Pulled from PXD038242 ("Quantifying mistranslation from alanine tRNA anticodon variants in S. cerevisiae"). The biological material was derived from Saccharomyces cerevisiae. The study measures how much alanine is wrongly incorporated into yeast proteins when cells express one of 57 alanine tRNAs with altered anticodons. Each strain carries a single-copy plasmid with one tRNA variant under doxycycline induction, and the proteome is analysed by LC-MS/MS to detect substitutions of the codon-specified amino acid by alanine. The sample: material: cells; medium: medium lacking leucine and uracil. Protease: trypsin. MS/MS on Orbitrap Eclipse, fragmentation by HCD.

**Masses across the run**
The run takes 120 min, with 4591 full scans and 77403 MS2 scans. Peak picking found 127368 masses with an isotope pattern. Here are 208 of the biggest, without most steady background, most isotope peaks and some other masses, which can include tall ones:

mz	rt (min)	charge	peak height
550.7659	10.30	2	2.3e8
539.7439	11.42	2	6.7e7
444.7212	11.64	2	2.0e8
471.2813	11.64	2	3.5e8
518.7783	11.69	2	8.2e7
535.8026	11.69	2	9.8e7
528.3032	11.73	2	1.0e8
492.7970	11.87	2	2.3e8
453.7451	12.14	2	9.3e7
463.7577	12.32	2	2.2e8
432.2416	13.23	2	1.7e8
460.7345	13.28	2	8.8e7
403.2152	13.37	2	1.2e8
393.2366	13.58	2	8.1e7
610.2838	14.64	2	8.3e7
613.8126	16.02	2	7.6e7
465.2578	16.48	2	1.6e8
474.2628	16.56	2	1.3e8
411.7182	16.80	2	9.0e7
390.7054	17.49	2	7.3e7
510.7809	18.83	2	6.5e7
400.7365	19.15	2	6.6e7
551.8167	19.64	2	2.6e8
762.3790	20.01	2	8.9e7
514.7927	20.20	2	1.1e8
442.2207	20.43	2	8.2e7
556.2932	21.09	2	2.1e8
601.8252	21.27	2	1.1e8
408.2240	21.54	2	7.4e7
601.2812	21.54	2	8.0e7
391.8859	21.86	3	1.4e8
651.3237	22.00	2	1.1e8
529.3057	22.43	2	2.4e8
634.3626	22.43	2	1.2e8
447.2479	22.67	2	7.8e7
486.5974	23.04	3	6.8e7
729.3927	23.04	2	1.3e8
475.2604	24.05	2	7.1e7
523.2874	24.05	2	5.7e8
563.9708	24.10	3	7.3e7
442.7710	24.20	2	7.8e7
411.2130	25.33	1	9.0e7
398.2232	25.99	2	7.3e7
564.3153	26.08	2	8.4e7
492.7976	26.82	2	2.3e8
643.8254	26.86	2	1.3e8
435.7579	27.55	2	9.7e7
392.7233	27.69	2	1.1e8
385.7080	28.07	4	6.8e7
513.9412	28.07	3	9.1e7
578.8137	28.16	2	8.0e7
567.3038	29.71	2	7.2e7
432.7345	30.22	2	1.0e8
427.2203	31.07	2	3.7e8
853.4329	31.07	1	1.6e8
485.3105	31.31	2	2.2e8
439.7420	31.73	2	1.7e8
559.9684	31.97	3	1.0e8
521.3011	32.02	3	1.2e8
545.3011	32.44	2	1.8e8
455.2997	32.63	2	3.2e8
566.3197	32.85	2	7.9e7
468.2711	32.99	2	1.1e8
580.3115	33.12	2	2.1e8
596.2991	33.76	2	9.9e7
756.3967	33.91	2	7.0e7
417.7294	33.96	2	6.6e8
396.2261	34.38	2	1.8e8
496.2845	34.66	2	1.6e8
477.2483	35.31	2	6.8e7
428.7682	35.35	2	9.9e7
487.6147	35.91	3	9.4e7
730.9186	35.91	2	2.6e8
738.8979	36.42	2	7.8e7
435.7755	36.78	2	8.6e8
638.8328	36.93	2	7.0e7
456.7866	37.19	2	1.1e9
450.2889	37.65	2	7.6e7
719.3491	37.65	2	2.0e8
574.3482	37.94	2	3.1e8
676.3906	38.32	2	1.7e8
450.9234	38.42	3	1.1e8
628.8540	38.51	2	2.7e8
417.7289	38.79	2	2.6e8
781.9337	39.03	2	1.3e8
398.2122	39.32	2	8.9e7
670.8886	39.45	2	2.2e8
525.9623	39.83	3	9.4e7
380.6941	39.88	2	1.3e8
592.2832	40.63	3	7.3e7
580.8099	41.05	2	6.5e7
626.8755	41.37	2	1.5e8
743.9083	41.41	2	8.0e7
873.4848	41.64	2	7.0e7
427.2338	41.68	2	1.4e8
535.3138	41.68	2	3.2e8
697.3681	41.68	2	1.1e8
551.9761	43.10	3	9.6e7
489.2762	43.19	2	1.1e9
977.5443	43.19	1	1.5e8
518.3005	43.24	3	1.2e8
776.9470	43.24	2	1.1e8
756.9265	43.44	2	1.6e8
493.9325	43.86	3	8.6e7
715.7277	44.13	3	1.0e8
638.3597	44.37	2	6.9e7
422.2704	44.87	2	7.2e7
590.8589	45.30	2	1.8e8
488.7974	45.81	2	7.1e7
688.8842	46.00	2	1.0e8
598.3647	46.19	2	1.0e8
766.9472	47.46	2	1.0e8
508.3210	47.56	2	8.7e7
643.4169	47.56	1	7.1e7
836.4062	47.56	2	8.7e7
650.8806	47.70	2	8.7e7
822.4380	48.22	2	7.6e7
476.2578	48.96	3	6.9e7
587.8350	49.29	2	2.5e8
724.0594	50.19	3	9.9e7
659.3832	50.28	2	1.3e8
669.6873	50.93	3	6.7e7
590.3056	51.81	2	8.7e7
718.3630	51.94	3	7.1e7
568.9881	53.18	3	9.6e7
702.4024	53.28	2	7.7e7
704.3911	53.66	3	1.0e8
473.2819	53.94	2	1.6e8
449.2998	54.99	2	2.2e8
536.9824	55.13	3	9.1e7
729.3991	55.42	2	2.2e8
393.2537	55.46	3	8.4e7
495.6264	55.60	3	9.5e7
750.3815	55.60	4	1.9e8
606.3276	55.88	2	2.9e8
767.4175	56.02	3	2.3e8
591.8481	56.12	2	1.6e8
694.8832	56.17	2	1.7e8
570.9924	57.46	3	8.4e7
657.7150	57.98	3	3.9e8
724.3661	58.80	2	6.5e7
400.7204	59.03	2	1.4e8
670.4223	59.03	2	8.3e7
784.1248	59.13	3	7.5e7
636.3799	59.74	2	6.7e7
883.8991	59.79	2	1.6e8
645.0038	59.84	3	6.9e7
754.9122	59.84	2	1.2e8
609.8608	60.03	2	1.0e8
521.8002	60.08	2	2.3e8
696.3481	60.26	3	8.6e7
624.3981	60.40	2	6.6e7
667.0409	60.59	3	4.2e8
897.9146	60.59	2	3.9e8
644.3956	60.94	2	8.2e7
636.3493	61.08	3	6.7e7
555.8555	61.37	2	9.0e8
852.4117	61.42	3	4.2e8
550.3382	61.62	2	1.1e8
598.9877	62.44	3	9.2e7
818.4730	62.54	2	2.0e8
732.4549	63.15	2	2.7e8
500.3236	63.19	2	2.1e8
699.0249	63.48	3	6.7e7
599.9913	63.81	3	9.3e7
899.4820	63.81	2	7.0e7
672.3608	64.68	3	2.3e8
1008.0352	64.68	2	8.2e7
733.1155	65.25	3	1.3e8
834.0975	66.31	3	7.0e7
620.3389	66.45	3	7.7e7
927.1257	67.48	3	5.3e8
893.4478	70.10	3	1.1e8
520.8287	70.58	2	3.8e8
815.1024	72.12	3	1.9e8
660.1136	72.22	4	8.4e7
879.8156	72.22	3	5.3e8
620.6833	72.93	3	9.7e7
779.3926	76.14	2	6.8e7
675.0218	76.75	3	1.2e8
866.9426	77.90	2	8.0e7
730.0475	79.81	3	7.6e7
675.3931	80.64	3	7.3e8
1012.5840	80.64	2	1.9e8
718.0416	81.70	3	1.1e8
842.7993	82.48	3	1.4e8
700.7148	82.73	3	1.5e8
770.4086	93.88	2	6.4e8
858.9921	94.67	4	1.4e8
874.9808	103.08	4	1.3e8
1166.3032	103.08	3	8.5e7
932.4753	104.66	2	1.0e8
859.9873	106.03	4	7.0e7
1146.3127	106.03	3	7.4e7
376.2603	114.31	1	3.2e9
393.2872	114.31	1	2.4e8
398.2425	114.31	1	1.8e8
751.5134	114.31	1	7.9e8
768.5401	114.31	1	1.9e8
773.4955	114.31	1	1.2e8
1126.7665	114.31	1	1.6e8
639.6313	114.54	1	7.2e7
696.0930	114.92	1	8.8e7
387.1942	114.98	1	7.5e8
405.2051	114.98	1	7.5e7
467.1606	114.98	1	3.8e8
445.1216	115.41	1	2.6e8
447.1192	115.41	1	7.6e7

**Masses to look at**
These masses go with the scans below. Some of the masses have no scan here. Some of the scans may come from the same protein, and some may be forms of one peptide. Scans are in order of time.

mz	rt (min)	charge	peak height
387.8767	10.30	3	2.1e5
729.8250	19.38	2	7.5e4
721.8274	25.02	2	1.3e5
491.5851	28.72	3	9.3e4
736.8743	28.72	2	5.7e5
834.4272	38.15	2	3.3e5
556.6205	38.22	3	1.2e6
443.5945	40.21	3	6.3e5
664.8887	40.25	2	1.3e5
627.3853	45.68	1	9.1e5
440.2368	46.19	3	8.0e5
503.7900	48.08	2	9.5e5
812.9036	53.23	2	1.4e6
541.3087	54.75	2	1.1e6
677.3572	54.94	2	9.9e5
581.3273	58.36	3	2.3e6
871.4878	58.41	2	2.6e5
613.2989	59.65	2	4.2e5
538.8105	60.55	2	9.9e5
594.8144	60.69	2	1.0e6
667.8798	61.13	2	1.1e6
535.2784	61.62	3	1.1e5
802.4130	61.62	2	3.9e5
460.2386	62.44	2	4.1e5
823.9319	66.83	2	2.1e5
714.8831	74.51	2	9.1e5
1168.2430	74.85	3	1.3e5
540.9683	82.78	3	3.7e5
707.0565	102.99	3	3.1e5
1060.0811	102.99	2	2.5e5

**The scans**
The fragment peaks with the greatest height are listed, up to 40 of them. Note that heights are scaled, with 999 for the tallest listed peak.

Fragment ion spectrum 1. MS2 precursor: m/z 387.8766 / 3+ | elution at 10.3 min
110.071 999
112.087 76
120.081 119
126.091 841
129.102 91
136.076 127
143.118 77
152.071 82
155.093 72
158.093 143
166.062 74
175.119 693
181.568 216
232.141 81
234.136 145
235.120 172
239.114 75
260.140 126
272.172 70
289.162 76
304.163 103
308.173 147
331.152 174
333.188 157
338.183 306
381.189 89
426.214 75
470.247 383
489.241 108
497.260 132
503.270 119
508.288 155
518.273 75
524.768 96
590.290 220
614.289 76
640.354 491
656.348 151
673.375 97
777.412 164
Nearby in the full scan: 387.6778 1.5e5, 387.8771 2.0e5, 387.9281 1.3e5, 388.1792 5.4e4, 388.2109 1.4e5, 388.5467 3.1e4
Matched peaks:
  175.119 y(1) +R
  232.141 y(2) +G
  333.188 y(3) +T
  470.247 y(4) +H
  640.354 y(5) +K(ac)
  777.412 y(6) +H
  524.768 y(9)++ +GDV
  158.093 y(1)-NH3
  143.118 a(2)
  239.114 int. HT
  308.173 int. HK(ac)
  110.071 imm(H)
  112.087 imm(R-NH3)
  126.091 imm(K(ac)-NH3)
Peptide candidates:
1. IGDVHK(ac)HTGR (98%)
Protein: E3 ubiquitin-protein ligase UBR1 (UBR1, P19812)

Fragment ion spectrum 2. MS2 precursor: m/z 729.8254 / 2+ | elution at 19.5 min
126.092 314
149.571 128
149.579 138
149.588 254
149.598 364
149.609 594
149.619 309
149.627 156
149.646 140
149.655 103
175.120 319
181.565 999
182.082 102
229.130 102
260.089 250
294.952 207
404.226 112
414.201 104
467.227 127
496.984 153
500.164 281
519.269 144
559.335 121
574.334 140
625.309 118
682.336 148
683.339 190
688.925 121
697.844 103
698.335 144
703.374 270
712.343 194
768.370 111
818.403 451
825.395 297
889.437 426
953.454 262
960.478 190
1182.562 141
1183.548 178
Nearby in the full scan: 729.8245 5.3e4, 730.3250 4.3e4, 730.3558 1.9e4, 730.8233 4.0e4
Matched peaks:
  175.120 y(1) +R
  467.227 y(3) +YE
  768.370 y(5) +K(ac)M
  825.395 y(6) +G
  953.454 y(7) +Q
  1182.562 y(9) +TQ
  126.092 imm(K(ac)-NH3)
Peptide candidates:
1. EM(ox)TQQGK(ac)MYER (90%)
Protein: E3 ubiquitin-protein ligase UBR1 (UBR1, P19812)

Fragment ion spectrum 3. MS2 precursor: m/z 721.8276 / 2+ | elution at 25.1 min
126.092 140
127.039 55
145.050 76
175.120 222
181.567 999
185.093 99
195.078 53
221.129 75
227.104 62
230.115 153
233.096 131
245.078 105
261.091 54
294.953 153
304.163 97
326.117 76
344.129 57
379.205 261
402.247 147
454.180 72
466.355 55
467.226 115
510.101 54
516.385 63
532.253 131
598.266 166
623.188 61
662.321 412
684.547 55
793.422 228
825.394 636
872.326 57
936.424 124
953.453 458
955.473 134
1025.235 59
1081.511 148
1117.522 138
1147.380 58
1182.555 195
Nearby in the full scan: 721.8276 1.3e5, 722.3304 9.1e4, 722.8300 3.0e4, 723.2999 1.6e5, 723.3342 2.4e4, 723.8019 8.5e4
Compared with scan 2, this peptide measures about 16.00 Da lighter. The peaks in common include that scan's y(1), y(3), y(6), y(7) and y(9).
Matched peaks:
  175.120 y(1) +R
  304.163 y(2) +E
  467.226 y(3) +Y
  598.266 y(4) +M
  825.394 y(6) +GK(ac)
  953.453 y(7) +Q
  1081.511 y(8) +Q
  1182.555 y(9) +T
  261.091 b(2) +EM
  936.424 y(7)-NH3
  532.253 y(8)-H2O++
  344.129 b(3)-H2O
  233.096 a(2)
  126.092 imm(K(ac)-NH3)
Peptide candidates:
1. EMTQQGK(ac)MYER (99%)
Protein: E3 ubiquitin-protein ligase UBR1 (UBR1, P19812)

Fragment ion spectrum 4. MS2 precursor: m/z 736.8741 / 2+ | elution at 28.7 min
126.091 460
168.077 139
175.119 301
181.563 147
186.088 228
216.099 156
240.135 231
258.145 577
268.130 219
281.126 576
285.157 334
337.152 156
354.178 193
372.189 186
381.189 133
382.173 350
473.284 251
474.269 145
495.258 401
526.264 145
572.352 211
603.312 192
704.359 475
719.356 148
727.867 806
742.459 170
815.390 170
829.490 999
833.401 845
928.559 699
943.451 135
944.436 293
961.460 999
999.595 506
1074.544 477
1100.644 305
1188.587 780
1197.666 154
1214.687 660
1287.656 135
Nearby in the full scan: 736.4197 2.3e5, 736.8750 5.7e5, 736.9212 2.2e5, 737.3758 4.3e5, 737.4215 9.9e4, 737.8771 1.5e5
Matched peaks:
  175.119 y(1) +R
  474.269 y(3) +K(ac)E
  603.312 y(4) +E
  704.359 y(5) +T
  833.401 y(6) +E
  961.460 y(7) +Q
  1074.544 y(8) +L
  1188.587 y(9) +N
  1287.656 y(10) +V
  186.088 b(2) +QG
  285.157 b(3) +V
  815.390 y(6)-H2O
  943.451 y(7)-H2O
  944.436 y(7)-NH3
  168.077 b(2)-H2O
  268.130 b(3)-NH3
  381.189 b(4)-H2O
  382.173 b(4)-NH3
  495.258 b(5)-NH3
  727.867 precursor-H2O++
  126.091 imm(K(ac)-NH3)
Peptide candidates:
1. QGVNLQETEK(ac)ER (99%)
Protein: E3 ubiquitin-protein ligase UBR1 (UBR1, P19812)

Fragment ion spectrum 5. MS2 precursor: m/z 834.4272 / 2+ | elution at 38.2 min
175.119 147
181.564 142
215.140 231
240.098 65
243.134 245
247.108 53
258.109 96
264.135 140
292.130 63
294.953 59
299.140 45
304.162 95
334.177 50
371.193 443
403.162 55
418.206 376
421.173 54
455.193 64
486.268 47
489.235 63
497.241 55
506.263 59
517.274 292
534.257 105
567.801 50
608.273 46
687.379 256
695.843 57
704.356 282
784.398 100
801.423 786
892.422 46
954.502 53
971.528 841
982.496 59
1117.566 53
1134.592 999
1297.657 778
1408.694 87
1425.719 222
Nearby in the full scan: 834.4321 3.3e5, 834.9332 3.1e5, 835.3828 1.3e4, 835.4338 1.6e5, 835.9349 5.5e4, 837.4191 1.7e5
Matched peaks:
  175.119 y(1) +R
  304.162 y(2) +E
  418.206 y(3) +N
  517.274 y(4) +V
  687.379 y(5) +K(ac)
  801.423 y(6) +N
  971.528 y(7) +K(ac)
  486.268 y(7)++
  1134.592 y(8) +Y
  567.801 y(8)++
  1297.657 y(9) +Y
  1425.719 y(10) +Q
  243.134 b(2) +LE
  371.193 b(3) +Q
  534.257 b(4) +Y
  784.398 y(6)-NH3
  954.502 y(7)-NH3
  1117.566 y(8)-NH3
  1408.694 y(10)-NH3
  704.356 y(10)-H2O++
  215.140 a(2)
  506.263 a(4)
  240.098 int. EQ-H2O
  258.109 int. EQ
  264.135 int. QY-CO
  292.130 int. QY
  334.177 int. YK(ac)
  403.162 int. EQY-H2O
  421.173 int. EQY
  455.193 int. QYY
  497.241 int. YYK(ac)
Peptide candidates:
1. LEQYYK(ac)NK(ac)VNER (90%)
Protein: Probable metalloprotease ARX1 (ARX1, Q03862)

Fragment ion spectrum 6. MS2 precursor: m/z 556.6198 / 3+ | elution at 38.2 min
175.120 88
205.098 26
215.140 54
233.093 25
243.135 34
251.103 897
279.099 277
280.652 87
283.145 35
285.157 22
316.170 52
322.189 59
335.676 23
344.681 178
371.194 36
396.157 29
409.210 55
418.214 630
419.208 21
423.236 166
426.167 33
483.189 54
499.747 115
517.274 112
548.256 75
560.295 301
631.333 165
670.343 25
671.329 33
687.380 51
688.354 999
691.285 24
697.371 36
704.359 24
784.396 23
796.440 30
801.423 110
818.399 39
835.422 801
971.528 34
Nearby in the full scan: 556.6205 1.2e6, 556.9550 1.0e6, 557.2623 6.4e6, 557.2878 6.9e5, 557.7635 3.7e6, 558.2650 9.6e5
Matched peaks:
  175.120 y(1) +R
  517.274 y(4) +VNE
  687.380 y(5) +K(ac)
  801.423 y(6) +N
  971.528 y(7) +K(ac)
  243.135 b(2) +LE
  371.194 b(3) +Q
  784.396 y(6)-NH3
  704.359 y(10)-H2O++
  215.140 a(2)
Peptide candidates:
1. LEQYYK(ac)NK(ac)VNER (40%)
Protein: Probable metalloprotease ARX1 (ARX1, Q03862), if the peptide is right

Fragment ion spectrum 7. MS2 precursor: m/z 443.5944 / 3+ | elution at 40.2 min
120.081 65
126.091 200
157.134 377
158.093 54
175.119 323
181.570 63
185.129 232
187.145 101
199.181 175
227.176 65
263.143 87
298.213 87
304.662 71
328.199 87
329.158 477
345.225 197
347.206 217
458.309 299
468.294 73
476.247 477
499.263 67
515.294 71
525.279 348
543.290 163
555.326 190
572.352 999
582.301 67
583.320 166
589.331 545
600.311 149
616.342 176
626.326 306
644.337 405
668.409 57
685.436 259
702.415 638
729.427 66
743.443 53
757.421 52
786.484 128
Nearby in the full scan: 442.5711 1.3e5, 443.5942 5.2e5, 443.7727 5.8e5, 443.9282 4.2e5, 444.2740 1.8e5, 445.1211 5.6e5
Matched peaks:
  175.119 y(1) +R
  345.225 y(2) +K(ac)
  458.309 y(3) +L
  572.352 y(4) +N
  685.436 y(5) +L
  786.484 y(6) +T
  329.158 b(3) +RGD
  543.290 b(5) +LT
  644.337 b(6) +T
  757.421 b(7) +L
  158.093 y(1)-NH3
  328.199 y(2)-NH3
  555.326 y(4)-NH3
  668.409 y(5)-NH3
  525.279 b(5)-H2O
  263.143 b(5)-H2O++
  626.326 b(6)-H2O
  515.294 a(5)
  616.342 a(6)
  729.427 a(7)
  126.091 imm(K(ac)-NH3)
Peptide candidates:
1. RGDLTTLNLK(ac)R (99%)
Protein: E3 ubiquitin-protein ligase UBR1 (UBR1, P19812)
Apparently also in the isolation window: ALLIETAR, 2+, precursor 443.77. Ions: b(2) 185.129, b(3) 298.213, y(3) 347.206, y(4) 476.247, y(5) 589.331, y(6) 702.415

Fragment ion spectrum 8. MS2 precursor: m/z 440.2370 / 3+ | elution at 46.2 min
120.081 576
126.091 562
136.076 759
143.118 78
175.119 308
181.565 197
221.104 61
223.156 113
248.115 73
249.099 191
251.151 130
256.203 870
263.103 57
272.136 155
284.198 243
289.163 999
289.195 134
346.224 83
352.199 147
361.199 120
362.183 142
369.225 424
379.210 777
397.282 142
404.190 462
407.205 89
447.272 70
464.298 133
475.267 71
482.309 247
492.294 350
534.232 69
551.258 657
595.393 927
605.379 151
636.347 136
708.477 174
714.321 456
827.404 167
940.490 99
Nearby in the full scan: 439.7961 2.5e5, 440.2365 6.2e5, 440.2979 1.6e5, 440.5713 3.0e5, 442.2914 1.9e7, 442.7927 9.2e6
Matched peaks:
  175.119 y(1) +R
  289.163 y(2) +N
  404.190 y(3) +D
  551.258 y(4) +F
  714.321 y(5) +Y
  827.404 y(6) +L
  940.490 y(7) +I
  379.210 b(3) +LQH
  492.294 b(4) +I
  605.379 b(5) +L
  272.136 y(2)-NH3
  534.232 y(4)-NH3
  361.199 b(3)-H2O
  362.183 b(3)-NH3
  475.267 b(4)-NH3
  464.298 a(4)
  223.156 int. HI-CO
  251.151 int. HI
  263.103 int. FD
  120.081 imm(F)
  136.076 imm(Y)
Peptide candidates:
1. LQHILYFDNR (99%)
Protein: E3 ubiquitin-protein ligase UBR1 (UBR1, P19812)

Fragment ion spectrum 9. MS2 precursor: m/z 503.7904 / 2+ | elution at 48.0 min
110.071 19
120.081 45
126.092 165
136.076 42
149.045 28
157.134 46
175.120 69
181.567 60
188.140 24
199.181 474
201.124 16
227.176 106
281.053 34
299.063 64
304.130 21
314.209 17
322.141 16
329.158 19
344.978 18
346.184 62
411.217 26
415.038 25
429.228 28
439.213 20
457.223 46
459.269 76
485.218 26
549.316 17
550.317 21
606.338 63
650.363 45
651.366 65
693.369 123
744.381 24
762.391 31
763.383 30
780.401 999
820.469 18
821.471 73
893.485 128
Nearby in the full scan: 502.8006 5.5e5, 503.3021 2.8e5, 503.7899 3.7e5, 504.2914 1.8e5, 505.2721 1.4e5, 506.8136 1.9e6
Matched peaks:
  175.120 y(1) +R
  346.184 y(3) +GN
  459.269 y(4) +L
  606.338 y(5) +F
  693.369 y(6) +S
  780.401 y(7) +S
  893.485 y(8) +I
  227.176 b(2) +II
  314.209 b(3) +S
  329.158 y(3)-NH3
  762.391 y(7)-H2O
  763.383 y(7)-NH3
  199.181 a(2)
  201.124 int. IS
  304.130 int. SSF-H2O
  322.141 int. SSF
  120.081 imm(F)
Peptide candidates:
1. IISSFLGNR (99%)
Protein: E3 ubiquitin-protein ligase UBR1 (UBR1, P19812)

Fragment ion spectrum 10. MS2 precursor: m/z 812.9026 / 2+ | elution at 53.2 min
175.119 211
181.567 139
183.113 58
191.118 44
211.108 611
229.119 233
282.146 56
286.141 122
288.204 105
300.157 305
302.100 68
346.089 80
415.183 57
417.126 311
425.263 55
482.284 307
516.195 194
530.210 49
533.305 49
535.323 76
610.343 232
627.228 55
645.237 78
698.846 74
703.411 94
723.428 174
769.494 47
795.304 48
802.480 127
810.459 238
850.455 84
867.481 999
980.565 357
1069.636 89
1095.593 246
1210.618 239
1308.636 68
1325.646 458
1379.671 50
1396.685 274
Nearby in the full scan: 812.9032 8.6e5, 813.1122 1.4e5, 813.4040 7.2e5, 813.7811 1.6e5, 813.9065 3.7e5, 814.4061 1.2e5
Matched peaks:
  175.119 y(1) +R
  288.204 y(2) +I
  425.263 y(3) +H
  482.284 y(4) +G
  610.343 y(5) +Q
  723.428 y(6) +L
  810.459 y(7) +S
  867.481 y(8) +G
  980.565 y(9) +L
  1095.593 y(10) +D
  1210.618 y(11) +D
  1325.646 y(12) +D
  1396.685 y(13) +A
  698.846 y(13)++
  229.119 b(2) +(ac)-SV
  300.157 b(3) +A
  415.183 b(4) +D
  530.210 b(5) +D
  645.237 b(6) +D
  850.455 y(8)-NH3
  211.108 b(2)-H2O
  282.146 b(3)-H2O
  627.228 b(6)-H2O
  286.141 int. VAD
  302.100 int. ADD
  346.089 int. DDD
  417.126 int. ADDD
Peptide candidates:
1. (ac)-SVADDDLGSLQGHIR (99%)
Protein: E3 ubiquitin-protein ligase UBR1 (UBR1, P19812)

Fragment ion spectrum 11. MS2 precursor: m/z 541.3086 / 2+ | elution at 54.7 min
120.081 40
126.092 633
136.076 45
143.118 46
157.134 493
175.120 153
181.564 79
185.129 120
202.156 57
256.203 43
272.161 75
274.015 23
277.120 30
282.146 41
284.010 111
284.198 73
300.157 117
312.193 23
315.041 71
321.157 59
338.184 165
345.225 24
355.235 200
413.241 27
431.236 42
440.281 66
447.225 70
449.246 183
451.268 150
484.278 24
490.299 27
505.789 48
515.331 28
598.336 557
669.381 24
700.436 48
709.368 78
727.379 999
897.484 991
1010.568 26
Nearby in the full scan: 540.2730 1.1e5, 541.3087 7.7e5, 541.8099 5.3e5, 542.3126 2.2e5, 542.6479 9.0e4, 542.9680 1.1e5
Matched peaks:
  175.120 y(1) +R
  338.184 y(2) +Y
  451.268 y(3) +I
  598.336 y(4) +F
  727.379 y(5) +E
  897.484 y(6) +K(ac)
  449.246 y(6)++
  1010.568 y(7) +L
  505.789 y(7)++
  185.129 b(2) +AL
  355.235 b(3) +K(ac)
  484.278 b(4) +E
  321.157 y(2)-NH3
  709.368 y(5)-H2O
  157.134 a(2)
  256.203 int. LK(ac)-CO
  272.161 int. K(ac)E-CO
  277.120 int. EF
  282.146 int. K(ac)E-H2O
  284.198 int. LK(ac)
  300.157 int. K(ac)E
  413.241 int. LK(ac)E
  447.225 int. K(ac)EF
  120.081 imm(F)
  126.092 imm(K(ac)-NH3)
  136.076 imm(Y)
  143.118 imm(K(ac))
Peptide candidates:
1. ALK(ac)EFIYR (99%)
Protein: E3 ubiquitin-protein ligase UBR1 (UBR1, P19812)

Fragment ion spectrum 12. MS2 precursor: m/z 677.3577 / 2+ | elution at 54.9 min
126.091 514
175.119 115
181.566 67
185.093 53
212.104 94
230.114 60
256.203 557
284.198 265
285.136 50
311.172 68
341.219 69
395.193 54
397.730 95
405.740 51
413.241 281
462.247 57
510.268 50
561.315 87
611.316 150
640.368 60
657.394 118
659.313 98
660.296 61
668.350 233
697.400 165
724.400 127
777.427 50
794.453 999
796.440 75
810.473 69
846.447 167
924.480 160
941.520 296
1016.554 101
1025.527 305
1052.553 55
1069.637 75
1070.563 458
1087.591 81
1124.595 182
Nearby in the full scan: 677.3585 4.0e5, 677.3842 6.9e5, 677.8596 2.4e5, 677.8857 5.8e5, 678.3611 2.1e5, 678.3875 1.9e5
Matched peaks:
  175.119 y(1) +R
  510.268 y(4) +TFS
  611.316 y(5) +T
  724.400 y(6) +L
  924.480 y(8) +EA
  1025.527 y(9) +T
  1124.595 y(10) +V
  230.114 b(2) +QT
  777.427 y(7)-H2O
  212.104 b(2)-H2O
  311.172 b(3)-H2O
  668.350 precursor-H2O++
Peptide candidates:
1. QTVTEALTTFSR (99%)
Protein: E3 ubiquitin-protein ligase UBR1 (UBR1, P19812)

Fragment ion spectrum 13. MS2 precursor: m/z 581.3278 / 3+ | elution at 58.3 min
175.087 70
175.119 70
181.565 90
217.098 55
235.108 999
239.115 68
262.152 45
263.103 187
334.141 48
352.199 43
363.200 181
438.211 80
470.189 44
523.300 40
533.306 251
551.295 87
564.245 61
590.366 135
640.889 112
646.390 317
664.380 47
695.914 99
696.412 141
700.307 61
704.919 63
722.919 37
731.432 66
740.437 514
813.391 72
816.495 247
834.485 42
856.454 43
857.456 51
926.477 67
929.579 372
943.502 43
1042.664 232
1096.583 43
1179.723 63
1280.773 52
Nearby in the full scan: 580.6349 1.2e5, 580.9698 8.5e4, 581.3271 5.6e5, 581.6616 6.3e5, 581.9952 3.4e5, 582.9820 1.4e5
Matched peaks:
  175.119 y(1) +R
  262.152 y(2) +S
  363.200 y(3) +T
  533.306 y(4) +K(ac)
  646.390 y(5) +L
  816.495 y(6) +K(ac)
  929.579 y(7) +L
  1042.664 y(8) +I
  1179.723 y(9) +H
  590.366 y(9)++
  1280.773 y(10) +T
  640.889 y(10)++
  704.919 y(11)++ +Q
  740.437 y(12)++ +A
  263.103 b(2) +DF
  334.141 b(3) +A
  700.307 b(6) +QTH
  813.391 b(7) +I
  926.477 b(8) +L
  1096.583 b(9) +K(ac)
  695.914 y(11)-H2O++
  696.412 y(11)-NH3++
  731.432 y(12)-H2O++
  235.108 a(2)
  239.115 int. TH
  352.199 int. THI
  438.211 int. AQTH
Peptide candidates:
1. DFAQTHILK(ac)LK(ac)TSR (90%)
Protein: Probable metalloprotease ARX1 (ARX1, Q03862)

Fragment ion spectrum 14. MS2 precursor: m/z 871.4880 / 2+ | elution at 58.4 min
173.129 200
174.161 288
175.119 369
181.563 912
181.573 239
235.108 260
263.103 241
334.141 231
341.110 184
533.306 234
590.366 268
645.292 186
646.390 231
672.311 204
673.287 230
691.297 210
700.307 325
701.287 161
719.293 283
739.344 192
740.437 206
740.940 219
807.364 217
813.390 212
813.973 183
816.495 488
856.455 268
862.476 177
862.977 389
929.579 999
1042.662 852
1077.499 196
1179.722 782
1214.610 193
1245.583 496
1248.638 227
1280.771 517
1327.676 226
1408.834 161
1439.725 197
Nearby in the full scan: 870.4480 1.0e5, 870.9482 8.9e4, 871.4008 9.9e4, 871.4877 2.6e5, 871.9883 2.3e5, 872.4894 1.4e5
The same neutral mass as scan 13, in a different charge state and at about the same time. The peaks in common include that scan's y(5), y(6), y(7), y(8), y(9), y(9)++, y(10) and y(12)++.
Matched peaks:
  175.119 y(1) +R
  533.306 y(4) +K(ac)TS
  646.390 y(5) +L
  816.495 y(6) +K(ac)
  929.579 y(7) +L
  1042.662 y(8) +I
  1179.722 y(9) +H
  590.366 y(9)++
  1280.771 y(10) +T
  1408.834 y(11) +Q
  740.437 y(12)++ +A
  813.973 y(13)++ +F
  263.103 b(2) +DF
  334.141 b(3) +A
  700.307 b(6) +QTH
  813.390 b(7) +I
  235.108 a(2)
  672.311 a(6)
  862.476 precursor-H2O++
  862.977 precursor-NH3++
  740.940 y(12)++ isotope
Peptide candidates:
1. DFAQTHILK(ac)LK(ac)TSR (90%)
Protein: Probable metalloprotease ARX1 (ARX1, Q03862)

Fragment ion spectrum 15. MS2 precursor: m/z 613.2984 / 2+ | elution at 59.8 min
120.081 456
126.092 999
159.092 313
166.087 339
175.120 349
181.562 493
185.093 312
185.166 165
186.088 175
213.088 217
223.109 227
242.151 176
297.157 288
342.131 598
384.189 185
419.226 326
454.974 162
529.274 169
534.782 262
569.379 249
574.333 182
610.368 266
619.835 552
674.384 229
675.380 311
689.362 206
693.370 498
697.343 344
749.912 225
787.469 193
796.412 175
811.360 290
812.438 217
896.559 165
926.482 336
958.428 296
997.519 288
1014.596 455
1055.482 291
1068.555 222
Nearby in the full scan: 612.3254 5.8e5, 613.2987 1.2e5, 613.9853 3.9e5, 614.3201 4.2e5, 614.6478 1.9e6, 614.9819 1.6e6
Matched peaks:
  175.120 y(1) +R
  811.360 y(6)
  958.428 y(7) +F
  1055.482 y(8) +P
  120.081 imm(F)
  126.092 imm(K(ac)-NH3)
Peptide candidates:
1. K(ac)PFTEENYR (80%)
Protein: E3 ubiquitin-protein ligase UBR1 (UBR1, P19812), if the peptide is right

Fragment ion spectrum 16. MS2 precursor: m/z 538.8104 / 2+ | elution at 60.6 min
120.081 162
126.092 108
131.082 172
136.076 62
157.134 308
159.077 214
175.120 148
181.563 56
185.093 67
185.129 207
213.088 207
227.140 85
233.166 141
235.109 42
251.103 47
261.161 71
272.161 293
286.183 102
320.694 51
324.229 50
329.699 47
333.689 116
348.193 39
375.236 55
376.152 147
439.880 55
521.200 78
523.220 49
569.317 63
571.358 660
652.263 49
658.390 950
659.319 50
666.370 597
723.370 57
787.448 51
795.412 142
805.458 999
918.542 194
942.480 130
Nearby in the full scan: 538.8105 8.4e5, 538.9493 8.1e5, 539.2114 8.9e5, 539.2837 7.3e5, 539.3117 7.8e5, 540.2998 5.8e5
Matched peaks:
  175.120 y(1) +R
  375.236 y(3) +SL
  571.358 y(5) +PV
  286.183 y(5)++
  658.390 y(6) +S
  329.699 y(6)++
  805.458 y(7) +F
  918.542 y(8) +L
  159.077 b(2) +SA
  272.161 b(3) +L
  320.694 y(6)-H2O++
  787.448 y(7)-H2O
  131.082 a(2)
  185.093 int. SP
  233.166 int. LF-CO
  235.109 int. FS
  261.161 int. LF
  348.193 int. LFS
  120.081 imm(F)
Peptide candidates:
1. SALFSPVSLR (99%)
Protein: E3 ubiquitin-protein ligase UBR1 (UBR1, P19812)
Apparently also in the isolation window: AILPDYFEPGSHIR, 3+, precursor 538.95. Ions: b(2) 185.129, y(5) 569.317, y(6) 666.370, y(7) 795.412, y(8) 942.480

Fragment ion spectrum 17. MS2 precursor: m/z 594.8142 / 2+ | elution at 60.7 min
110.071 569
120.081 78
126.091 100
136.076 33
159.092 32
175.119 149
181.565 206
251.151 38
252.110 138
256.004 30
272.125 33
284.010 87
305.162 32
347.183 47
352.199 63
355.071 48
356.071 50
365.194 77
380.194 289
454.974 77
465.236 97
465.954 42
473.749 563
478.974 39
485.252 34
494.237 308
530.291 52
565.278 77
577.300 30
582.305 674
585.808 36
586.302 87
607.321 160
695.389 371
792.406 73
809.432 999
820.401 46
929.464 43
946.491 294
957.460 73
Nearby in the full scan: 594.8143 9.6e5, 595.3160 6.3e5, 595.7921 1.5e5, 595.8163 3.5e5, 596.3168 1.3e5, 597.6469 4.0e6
Matched peaks:
  175.119 y(1) +R
  485.252 y(3) +YF
  582.305 y(4) +P
  695.389 y(5) +L
  809.432 y(6) +N
  946.491 y(7) +H
  473.749 y(7)++
  530.291 y(8)++ +I
  380.194 b(3) +(ac)-SIH
  494.237 b(4) +N
  607.321 b(5) +L
  305.162 y(2)-NH3
  565.278 y(4)-NH3
  792.406 y(6)-NH3
  929.464 y(7)-NH3
  465.236 y(7)-NH3++
  352.199 a(3)
  585.808 precursor-H2O++
  586.302 precursor-NH3++
  251.151 int. IH
  252.110 int. HN
  365.194 int. IHN
  110.071 imm(H)
  120.081 imm(F)
  136.076 imm(Y)
Peptide candidates:
1. (ac)-SIHNLPYFR (90%)
Protein: E3 ubiquitin-protein ligase UBR1 (UBR1, P19812)

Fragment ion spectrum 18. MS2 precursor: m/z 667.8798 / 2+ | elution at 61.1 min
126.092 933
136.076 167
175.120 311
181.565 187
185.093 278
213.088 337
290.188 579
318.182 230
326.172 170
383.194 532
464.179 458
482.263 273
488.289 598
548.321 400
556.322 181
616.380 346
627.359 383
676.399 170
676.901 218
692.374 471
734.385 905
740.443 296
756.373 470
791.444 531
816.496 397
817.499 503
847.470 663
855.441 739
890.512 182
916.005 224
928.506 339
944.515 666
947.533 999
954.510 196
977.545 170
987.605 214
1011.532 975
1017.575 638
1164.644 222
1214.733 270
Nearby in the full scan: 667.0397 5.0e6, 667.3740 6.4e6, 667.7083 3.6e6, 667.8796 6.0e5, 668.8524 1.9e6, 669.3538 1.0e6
Matched peaks:
  175.120 y(1) +R
  548.321 y(4) +PLY
  734.385 y(6) +GE
  847.470 y(7) +I
  1017.575 y(8) +K(ac)
  1164.644 y(9) +F
  318.182 b(2) +K(ac)F
  488.289 b(3) +K(ac)
  290.188 a(2)
  126.092 imm(K(ac)-NH3)
  136.076 imm(Y)
Peptide candidates:
1. K(ac)FK(ac)IGEPLYR (90%)
Protein: E3 ubiquitin-protein ligase UBR1 (UBR1, P19812)

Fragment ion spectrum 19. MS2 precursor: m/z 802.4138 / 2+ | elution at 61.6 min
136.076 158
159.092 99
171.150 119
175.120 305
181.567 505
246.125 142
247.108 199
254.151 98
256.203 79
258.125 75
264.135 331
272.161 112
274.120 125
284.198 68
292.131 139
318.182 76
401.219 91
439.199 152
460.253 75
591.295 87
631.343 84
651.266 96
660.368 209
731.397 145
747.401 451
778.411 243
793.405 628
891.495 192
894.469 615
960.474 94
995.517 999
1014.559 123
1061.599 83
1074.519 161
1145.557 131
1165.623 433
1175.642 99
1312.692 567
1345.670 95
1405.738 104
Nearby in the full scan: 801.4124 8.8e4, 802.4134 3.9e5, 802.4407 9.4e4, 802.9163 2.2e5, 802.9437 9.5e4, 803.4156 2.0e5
Matched peaks:
  175.120 y(1) +R
  460.253 y(3) +K(ac)D
  660.368 y(5) +SL
  747.401 y(6) +S
  894.469 y(7) +F
  995.517 y(8) +T
  1165.623 y(9) +K(ac)
  1312.692 y(10) +F
  292.131 b(2) +QY
  439.199 b(3) +F
  274.120 b(2)-H2O
  591.295 b(4)-H2O
  264.135 a(2)
  793.405 precursor-H2O++
  254.151 int. K(ac)T-H2O
  256.203 int. LK(ac)-CO
  272.161 int. K(ac)T
  284.198 int. LK(ac)
  318.182 int. FK(ac)
  136.076 imm(Y)
Peptide candidates:
1. QYFK(ac)TFSSLK(ac)DR (90%)
Protein: E3 ubiquitin-protein ligase UBR1 (UBR1, P19812)

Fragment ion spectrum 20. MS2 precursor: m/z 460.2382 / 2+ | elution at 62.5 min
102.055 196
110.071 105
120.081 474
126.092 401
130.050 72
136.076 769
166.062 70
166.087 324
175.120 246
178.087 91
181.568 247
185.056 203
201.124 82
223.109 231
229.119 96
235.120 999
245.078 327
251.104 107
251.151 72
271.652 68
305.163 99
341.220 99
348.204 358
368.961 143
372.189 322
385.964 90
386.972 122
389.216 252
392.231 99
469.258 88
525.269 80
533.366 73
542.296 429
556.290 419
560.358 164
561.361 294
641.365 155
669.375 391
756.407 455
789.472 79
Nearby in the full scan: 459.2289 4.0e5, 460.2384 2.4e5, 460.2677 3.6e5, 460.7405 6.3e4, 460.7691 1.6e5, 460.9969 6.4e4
Matched peaks:
  175.120 y(1) +R
  469.258 y(3) +FF
  556.290 y(4) +S
  669.375 y(5) +I
  756.407 y(6) +S
  251.104 b(2) +YS
  305.163 y(2)-NH3
  223.109 a(2)
  120.081 imm(F)
  136.076 imm(Y)
Peptide candidates:
1. YSISFFR (85%)
2. YSLSFFR (10%)
Protein: E3 ubiquitin-protein ligase UBR1 (UBR1, P19812) (or a close relative)

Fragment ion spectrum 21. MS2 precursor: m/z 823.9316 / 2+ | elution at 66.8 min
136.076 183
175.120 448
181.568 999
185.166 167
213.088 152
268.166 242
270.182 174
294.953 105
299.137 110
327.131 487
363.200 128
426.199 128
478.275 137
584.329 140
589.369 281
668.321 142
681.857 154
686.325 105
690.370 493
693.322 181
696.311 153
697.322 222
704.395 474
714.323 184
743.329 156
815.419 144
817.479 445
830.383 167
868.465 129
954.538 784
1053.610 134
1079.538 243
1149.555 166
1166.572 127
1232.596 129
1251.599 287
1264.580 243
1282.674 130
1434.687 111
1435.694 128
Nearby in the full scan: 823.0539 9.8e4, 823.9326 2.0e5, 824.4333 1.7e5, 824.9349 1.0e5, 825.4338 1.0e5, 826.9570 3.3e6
Matched peaks:
  175.120 y(1) +R
  363.200 y(3) +TS
  589.369 y(5) +LL
  704.395 y(6) +D
  817.479 y(7) +I
  954.538 y(8) +H
  1053.610 y(9) +V
  584.329 y(10)++ +N
  1282.674 y(11) +D
  690.370 y(12)++ +P
  693.322 b(7)
  830.383 b(8) +H
  681.857 y(12)-NH3++
  815.419 precursor-NH3++
  213.088 int. PD
  327.131 int. PDN
  426.199 int. VPDN
Peptide candidates:
1. (pyro)-QGVPDNVHIDLLTSR (99%)
Protein: E3 ubiquitin-protein ligase UBR1 (UBR1, P19812)

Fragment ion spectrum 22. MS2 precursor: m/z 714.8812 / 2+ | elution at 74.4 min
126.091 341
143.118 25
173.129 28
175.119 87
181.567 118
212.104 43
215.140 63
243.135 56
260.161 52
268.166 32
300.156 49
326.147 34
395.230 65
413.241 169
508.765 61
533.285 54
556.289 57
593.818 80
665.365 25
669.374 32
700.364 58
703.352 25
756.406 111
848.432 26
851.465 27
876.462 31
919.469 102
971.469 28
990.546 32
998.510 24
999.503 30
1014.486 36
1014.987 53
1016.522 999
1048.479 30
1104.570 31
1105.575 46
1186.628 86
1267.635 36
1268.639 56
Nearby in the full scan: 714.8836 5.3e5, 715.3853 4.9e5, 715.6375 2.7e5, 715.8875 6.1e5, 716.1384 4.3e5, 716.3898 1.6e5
Compared with scan 20, the neutral mass is about 509.29 Da heavier. The peaks in common include that scan's y(1), y(4), y(5) and y(6).
Matched peaks:
  175.119 y(1) +R
  556.289 y(4) +SFF
  669.374 y(5) +I
  756.406 y(6) +S
  919.469 y(7) +Y
  1016.522 y(8) +P
  508.765 y(8)++
  1186.628 y(9) +K(ac)
  593.818 y(9)++
  243.135 b(2) +LE
  413.241 b(3) +K(ac)
  998.510 y(8)-H2O
  999.503 y(8)-NH3
  395.230 b(3)-H2O
  215.140 a(2)
  268.166 int. K(ac)P
  300.156 int. EK(ac)
  126.091 imm(K(ac)-NH3)
  143.118 imm(K(ac))
Peptide candidates:
1. LEK(ac)PYSISFFR (99%)
Protein: E3 ubiquitin-protein ligase UBR1 (UBR1, P19812)

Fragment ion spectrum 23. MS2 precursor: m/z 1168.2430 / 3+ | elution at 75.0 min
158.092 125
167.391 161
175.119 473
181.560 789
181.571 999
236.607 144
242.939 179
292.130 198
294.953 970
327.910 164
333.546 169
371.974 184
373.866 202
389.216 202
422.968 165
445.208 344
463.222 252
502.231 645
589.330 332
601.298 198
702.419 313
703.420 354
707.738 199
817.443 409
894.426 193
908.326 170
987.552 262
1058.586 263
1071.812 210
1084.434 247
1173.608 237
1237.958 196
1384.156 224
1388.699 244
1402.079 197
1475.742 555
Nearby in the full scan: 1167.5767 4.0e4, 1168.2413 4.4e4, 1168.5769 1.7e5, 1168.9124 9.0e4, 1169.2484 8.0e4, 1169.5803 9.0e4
Matched peaks:
  175.119 y(1) +R
  389.216 y(3) +VD
  589.330 y(5) +TV
  702.419 y(6) +L
  817.443 y(7) +D
  987.552 y(8) +K(ac)
  1058.586 y(9) +A
  1173.608 y(10) +D
  1388.699 y(12) +NT
  1475.742 y(13) +S
  463.222 b(3) +EYK(ac)
  158.092 y(1)-NH3
  1384.156 y(24)-H2O++
  445.208 b(3)-H2O
  502.231 b(4)-H2O
  601.298 b(5)-H2O
Peptide candidates:
1. EYK(ac)GVVWTESHQEADLLSNTDAK(ac)DLTVVDR (40%)
Protein: Probable metalloprotease ARX1 (ARX1, Q03862), if the peptide is right

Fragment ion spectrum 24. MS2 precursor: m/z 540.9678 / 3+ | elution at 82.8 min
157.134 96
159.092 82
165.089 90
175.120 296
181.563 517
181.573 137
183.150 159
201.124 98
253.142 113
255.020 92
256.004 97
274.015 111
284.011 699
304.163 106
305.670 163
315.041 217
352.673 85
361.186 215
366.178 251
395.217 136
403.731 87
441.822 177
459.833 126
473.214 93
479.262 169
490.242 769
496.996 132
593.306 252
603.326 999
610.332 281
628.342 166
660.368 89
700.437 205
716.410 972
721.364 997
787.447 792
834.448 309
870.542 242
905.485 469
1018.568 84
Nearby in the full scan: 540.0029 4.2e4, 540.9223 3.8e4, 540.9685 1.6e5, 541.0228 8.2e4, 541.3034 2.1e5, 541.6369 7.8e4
Matched peaks:
  175.120 y(1) +R
  304.163 y(2) +E
  490.242 y(3) +W
  603.326 y(4) +L
  716.410 y(5) +I
  787.447 y(6) +A
  366.178 b(3) +DIH
  479.262 b(4) +L
  593.306 b(5) +N
  721.364 b(6) +Q
  361.186 b(6)++
  834.448 b(7) +L
  905.485 b(8) +A
  1018.568 b(9) +I
  473.214 y(3)-NH3
  352.673 b(6)-NH3++
  201.124 a(2)
  159.092 imm(W)
Peptide candidates:
1. DIHLNQLAILWER (99%)
Protein: E3 ubiquitin-protein ligase UBR1 (UBR1, P19812)

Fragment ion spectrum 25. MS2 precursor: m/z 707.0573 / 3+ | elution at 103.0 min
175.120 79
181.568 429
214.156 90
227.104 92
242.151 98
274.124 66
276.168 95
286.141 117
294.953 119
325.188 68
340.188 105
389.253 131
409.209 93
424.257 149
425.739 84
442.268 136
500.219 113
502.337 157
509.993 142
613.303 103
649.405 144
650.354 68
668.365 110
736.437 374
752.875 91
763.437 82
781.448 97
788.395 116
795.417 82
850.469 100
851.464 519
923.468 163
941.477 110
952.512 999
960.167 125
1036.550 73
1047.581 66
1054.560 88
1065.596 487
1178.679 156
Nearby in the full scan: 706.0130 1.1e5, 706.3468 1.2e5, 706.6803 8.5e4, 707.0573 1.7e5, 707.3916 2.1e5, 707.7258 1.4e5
Matched peaks:
  175.120 y(1) +R
  276.168 y(2) +T
  389.253 y(3) +L
  502.337 y(4) +I
  649.405 y(5) +F
  736.437 y(6) +S
  851.464 y(7) +D
  952.512 y(8) +T
  1065.596 y(9) +L
  1178.679 y(10) +L
  242.151 b(2) +QL
  442.268 b(4) +TV
  668.365 b(6) +PE
  781.448 b(7) +L
  941.477 b(8) +C(cam)
  1054.560 b(9) +L
  1047.581 y(9)-H2O
  325.188 b(3)-H2O
  424.257 b(4)-H2O
  650.354 b(6)-H2O
  763.437 b(7)-H2O
  923.468 b(8)-H2O
  1036.550 b(9)-H2O
  214.156 a(2)
  227.104 int. PE
  274.124 int. LC(cam)
  340.188 int. PEL
  500.219 int. PELC(cam)
  613.303 int. PELC(cam)L
Peptide candidates:
1. QLTVPELC(cam)LLTDSFILTR (99%)
Protein: Probable metalloprotease ARX1 (ARX1, Q03862)

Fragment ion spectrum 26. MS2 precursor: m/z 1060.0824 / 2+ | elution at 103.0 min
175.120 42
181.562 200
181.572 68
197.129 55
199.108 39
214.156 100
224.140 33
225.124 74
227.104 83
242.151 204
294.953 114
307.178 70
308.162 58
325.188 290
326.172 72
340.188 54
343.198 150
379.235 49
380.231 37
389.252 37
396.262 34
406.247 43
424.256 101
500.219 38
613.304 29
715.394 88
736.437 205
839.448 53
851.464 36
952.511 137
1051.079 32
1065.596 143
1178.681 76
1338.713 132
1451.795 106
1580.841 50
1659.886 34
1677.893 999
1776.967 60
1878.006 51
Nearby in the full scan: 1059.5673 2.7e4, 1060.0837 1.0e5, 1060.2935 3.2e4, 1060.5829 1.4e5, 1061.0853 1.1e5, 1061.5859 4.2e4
Same neutral mass as scan 25, in a different charge state and at about the same time. Shared peaks include that scan's b(2), y(1), y(3), y(6), y(7), y(8), y(9) and y(10).
Matched peaks:
  175.120 y(1) +R
  389.252 y(3) +LT
  736.437 y(6) +SFI
  851.464 y(7) +D
  952.511 y(8) +T
  1065.596 y(9) +L
  1178.681 y(10) +L
  1338.713 y(11) +C(cam)
  1451.795 y(12) +L
  1580.841 y(13) +E
  1677.893 y(14) +P
  839.448 y(14)++
  1776.967 y(15) +V
  1878.006 y(16) +T
  242.151 b(2) +QL
  343.198 b(3) +T
  1659.886 y(14)-H2O
  224.140 b(2)-H2O
  225.124 b(2)-NH3
  325.188 b(3)-H2O
  326.172 b(3)-NH3
  424.256 b(4)-H2O
  214.156 a(2)
  1051.079 precursor-H2O++
  197.129 int. VP
  199.108 int. PE-CO
  227.104 int. PE
  340.188 int. PEL
  500.219 int. PELC(cam)
  613.304 int. PELC(cam)L
Peptide candidates:
1. QLTVPELC(cam)LLTDSFILTR (99%)
Protein: Probable metalloprotease ARX1 (ARX1, Q03862)

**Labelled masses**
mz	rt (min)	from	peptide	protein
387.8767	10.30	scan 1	IGDVHK(ac)HTGR	UBR1
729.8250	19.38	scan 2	EM(ox)TQQGK(ac)MYER	UBR1
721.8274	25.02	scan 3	EMTQQGK(ac)MYER	UBR1
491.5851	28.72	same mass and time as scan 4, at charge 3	QGVNLQETEK(ac)ER	UBR1
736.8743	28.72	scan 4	QGVNLQETEK(ac)ER	UBR1
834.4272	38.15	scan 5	LEQYYK(ac)NK(ac)VNER	ARX1
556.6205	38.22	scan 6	LEQYYK(ac)NK(ac)VNER (only a guess)	ARX1, if the peptide is right
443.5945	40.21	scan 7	RGDLTTLNLK(ac)R	UBR1
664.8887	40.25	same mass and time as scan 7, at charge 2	RGDLTTLNLK(ac)R	UBR1
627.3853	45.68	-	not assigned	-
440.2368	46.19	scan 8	LQHILYFDNR	UBR1
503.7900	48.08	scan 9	IISSFLGNR	UBR1
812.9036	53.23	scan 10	(ac)-SVADDDLGSLQGHIR	UBR1
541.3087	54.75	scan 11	ALK(ac)EFIYR	UBR1
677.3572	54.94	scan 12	QTVTEALTTFSR	UBR1
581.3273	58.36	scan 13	DFAQTHILK(ac)LK(ac)TSR	ARX1
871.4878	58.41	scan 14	DFAQTHILK(ac)LK(ac)TSR	ARX1
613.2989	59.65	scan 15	K(ac)PFTEENYR (uncertain)	UBR1, if the peptide is right
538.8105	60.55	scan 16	SALFSPVSLR	UBR1
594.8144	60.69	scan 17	(ac)-SIHNLPYFR	UBR1
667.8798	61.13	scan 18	K(ac)FK(ac)IGEPLYR	UBR1
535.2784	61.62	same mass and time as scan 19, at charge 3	QYFK(ac)TFSSLK(ac)DR	UBR1
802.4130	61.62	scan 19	QYFK(ac)TFSSLK(ac)DR	UBR1
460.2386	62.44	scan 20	YSISFFR	UBR1 (or a close relative)
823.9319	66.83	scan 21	(pyro)-QGVPDNVHIDLLTSR	UBR1
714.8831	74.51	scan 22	LEK(ac)PYSISFFR	UBR1
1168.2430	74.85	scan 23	EYK(ac)GVVWTESHQEADLLSNTDAK(ac)DLTVVDR (only a guess)	ARX1, if the peptide is right
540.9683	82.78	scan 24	DIHLNQLAILWER	UBR1
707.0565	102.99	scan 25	QLTVPELC(cam)LLTDSFILTR	ARX1
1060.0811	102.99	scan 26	QLTVPELC(cam)LLTDSFILTR	ARX1

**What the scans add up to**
- Scans 1, 2, 3, 4, 7, 8, 9, 10, 11, 12, 16, 17, 18, 19, 20, 21, 22 and 24: 17 peptides of E3 ubiquitin-protein ligase UBR1 (UBR1, P19812). These scans cover residues 2-16, 21-29, 43-50, 112-121, 126-135, 258-268, 332-346, 503-512, 725-733, 836-848, 902-913, 1156-1167, 1423-1433, 1486-1507 and 1773-1783 of its 1950 residues. 1 of the peptides could also come from a close relative. Scan 15 may belong here too.
- Scans 5, 13, 14, 25 and 26: 3 peptides of Probable metalloprotease ARX1 (ARX1, Q03862). These scans cover residues 58-87 and 363-376 of its 593 residues. Scans 6 and 23 may belong here too.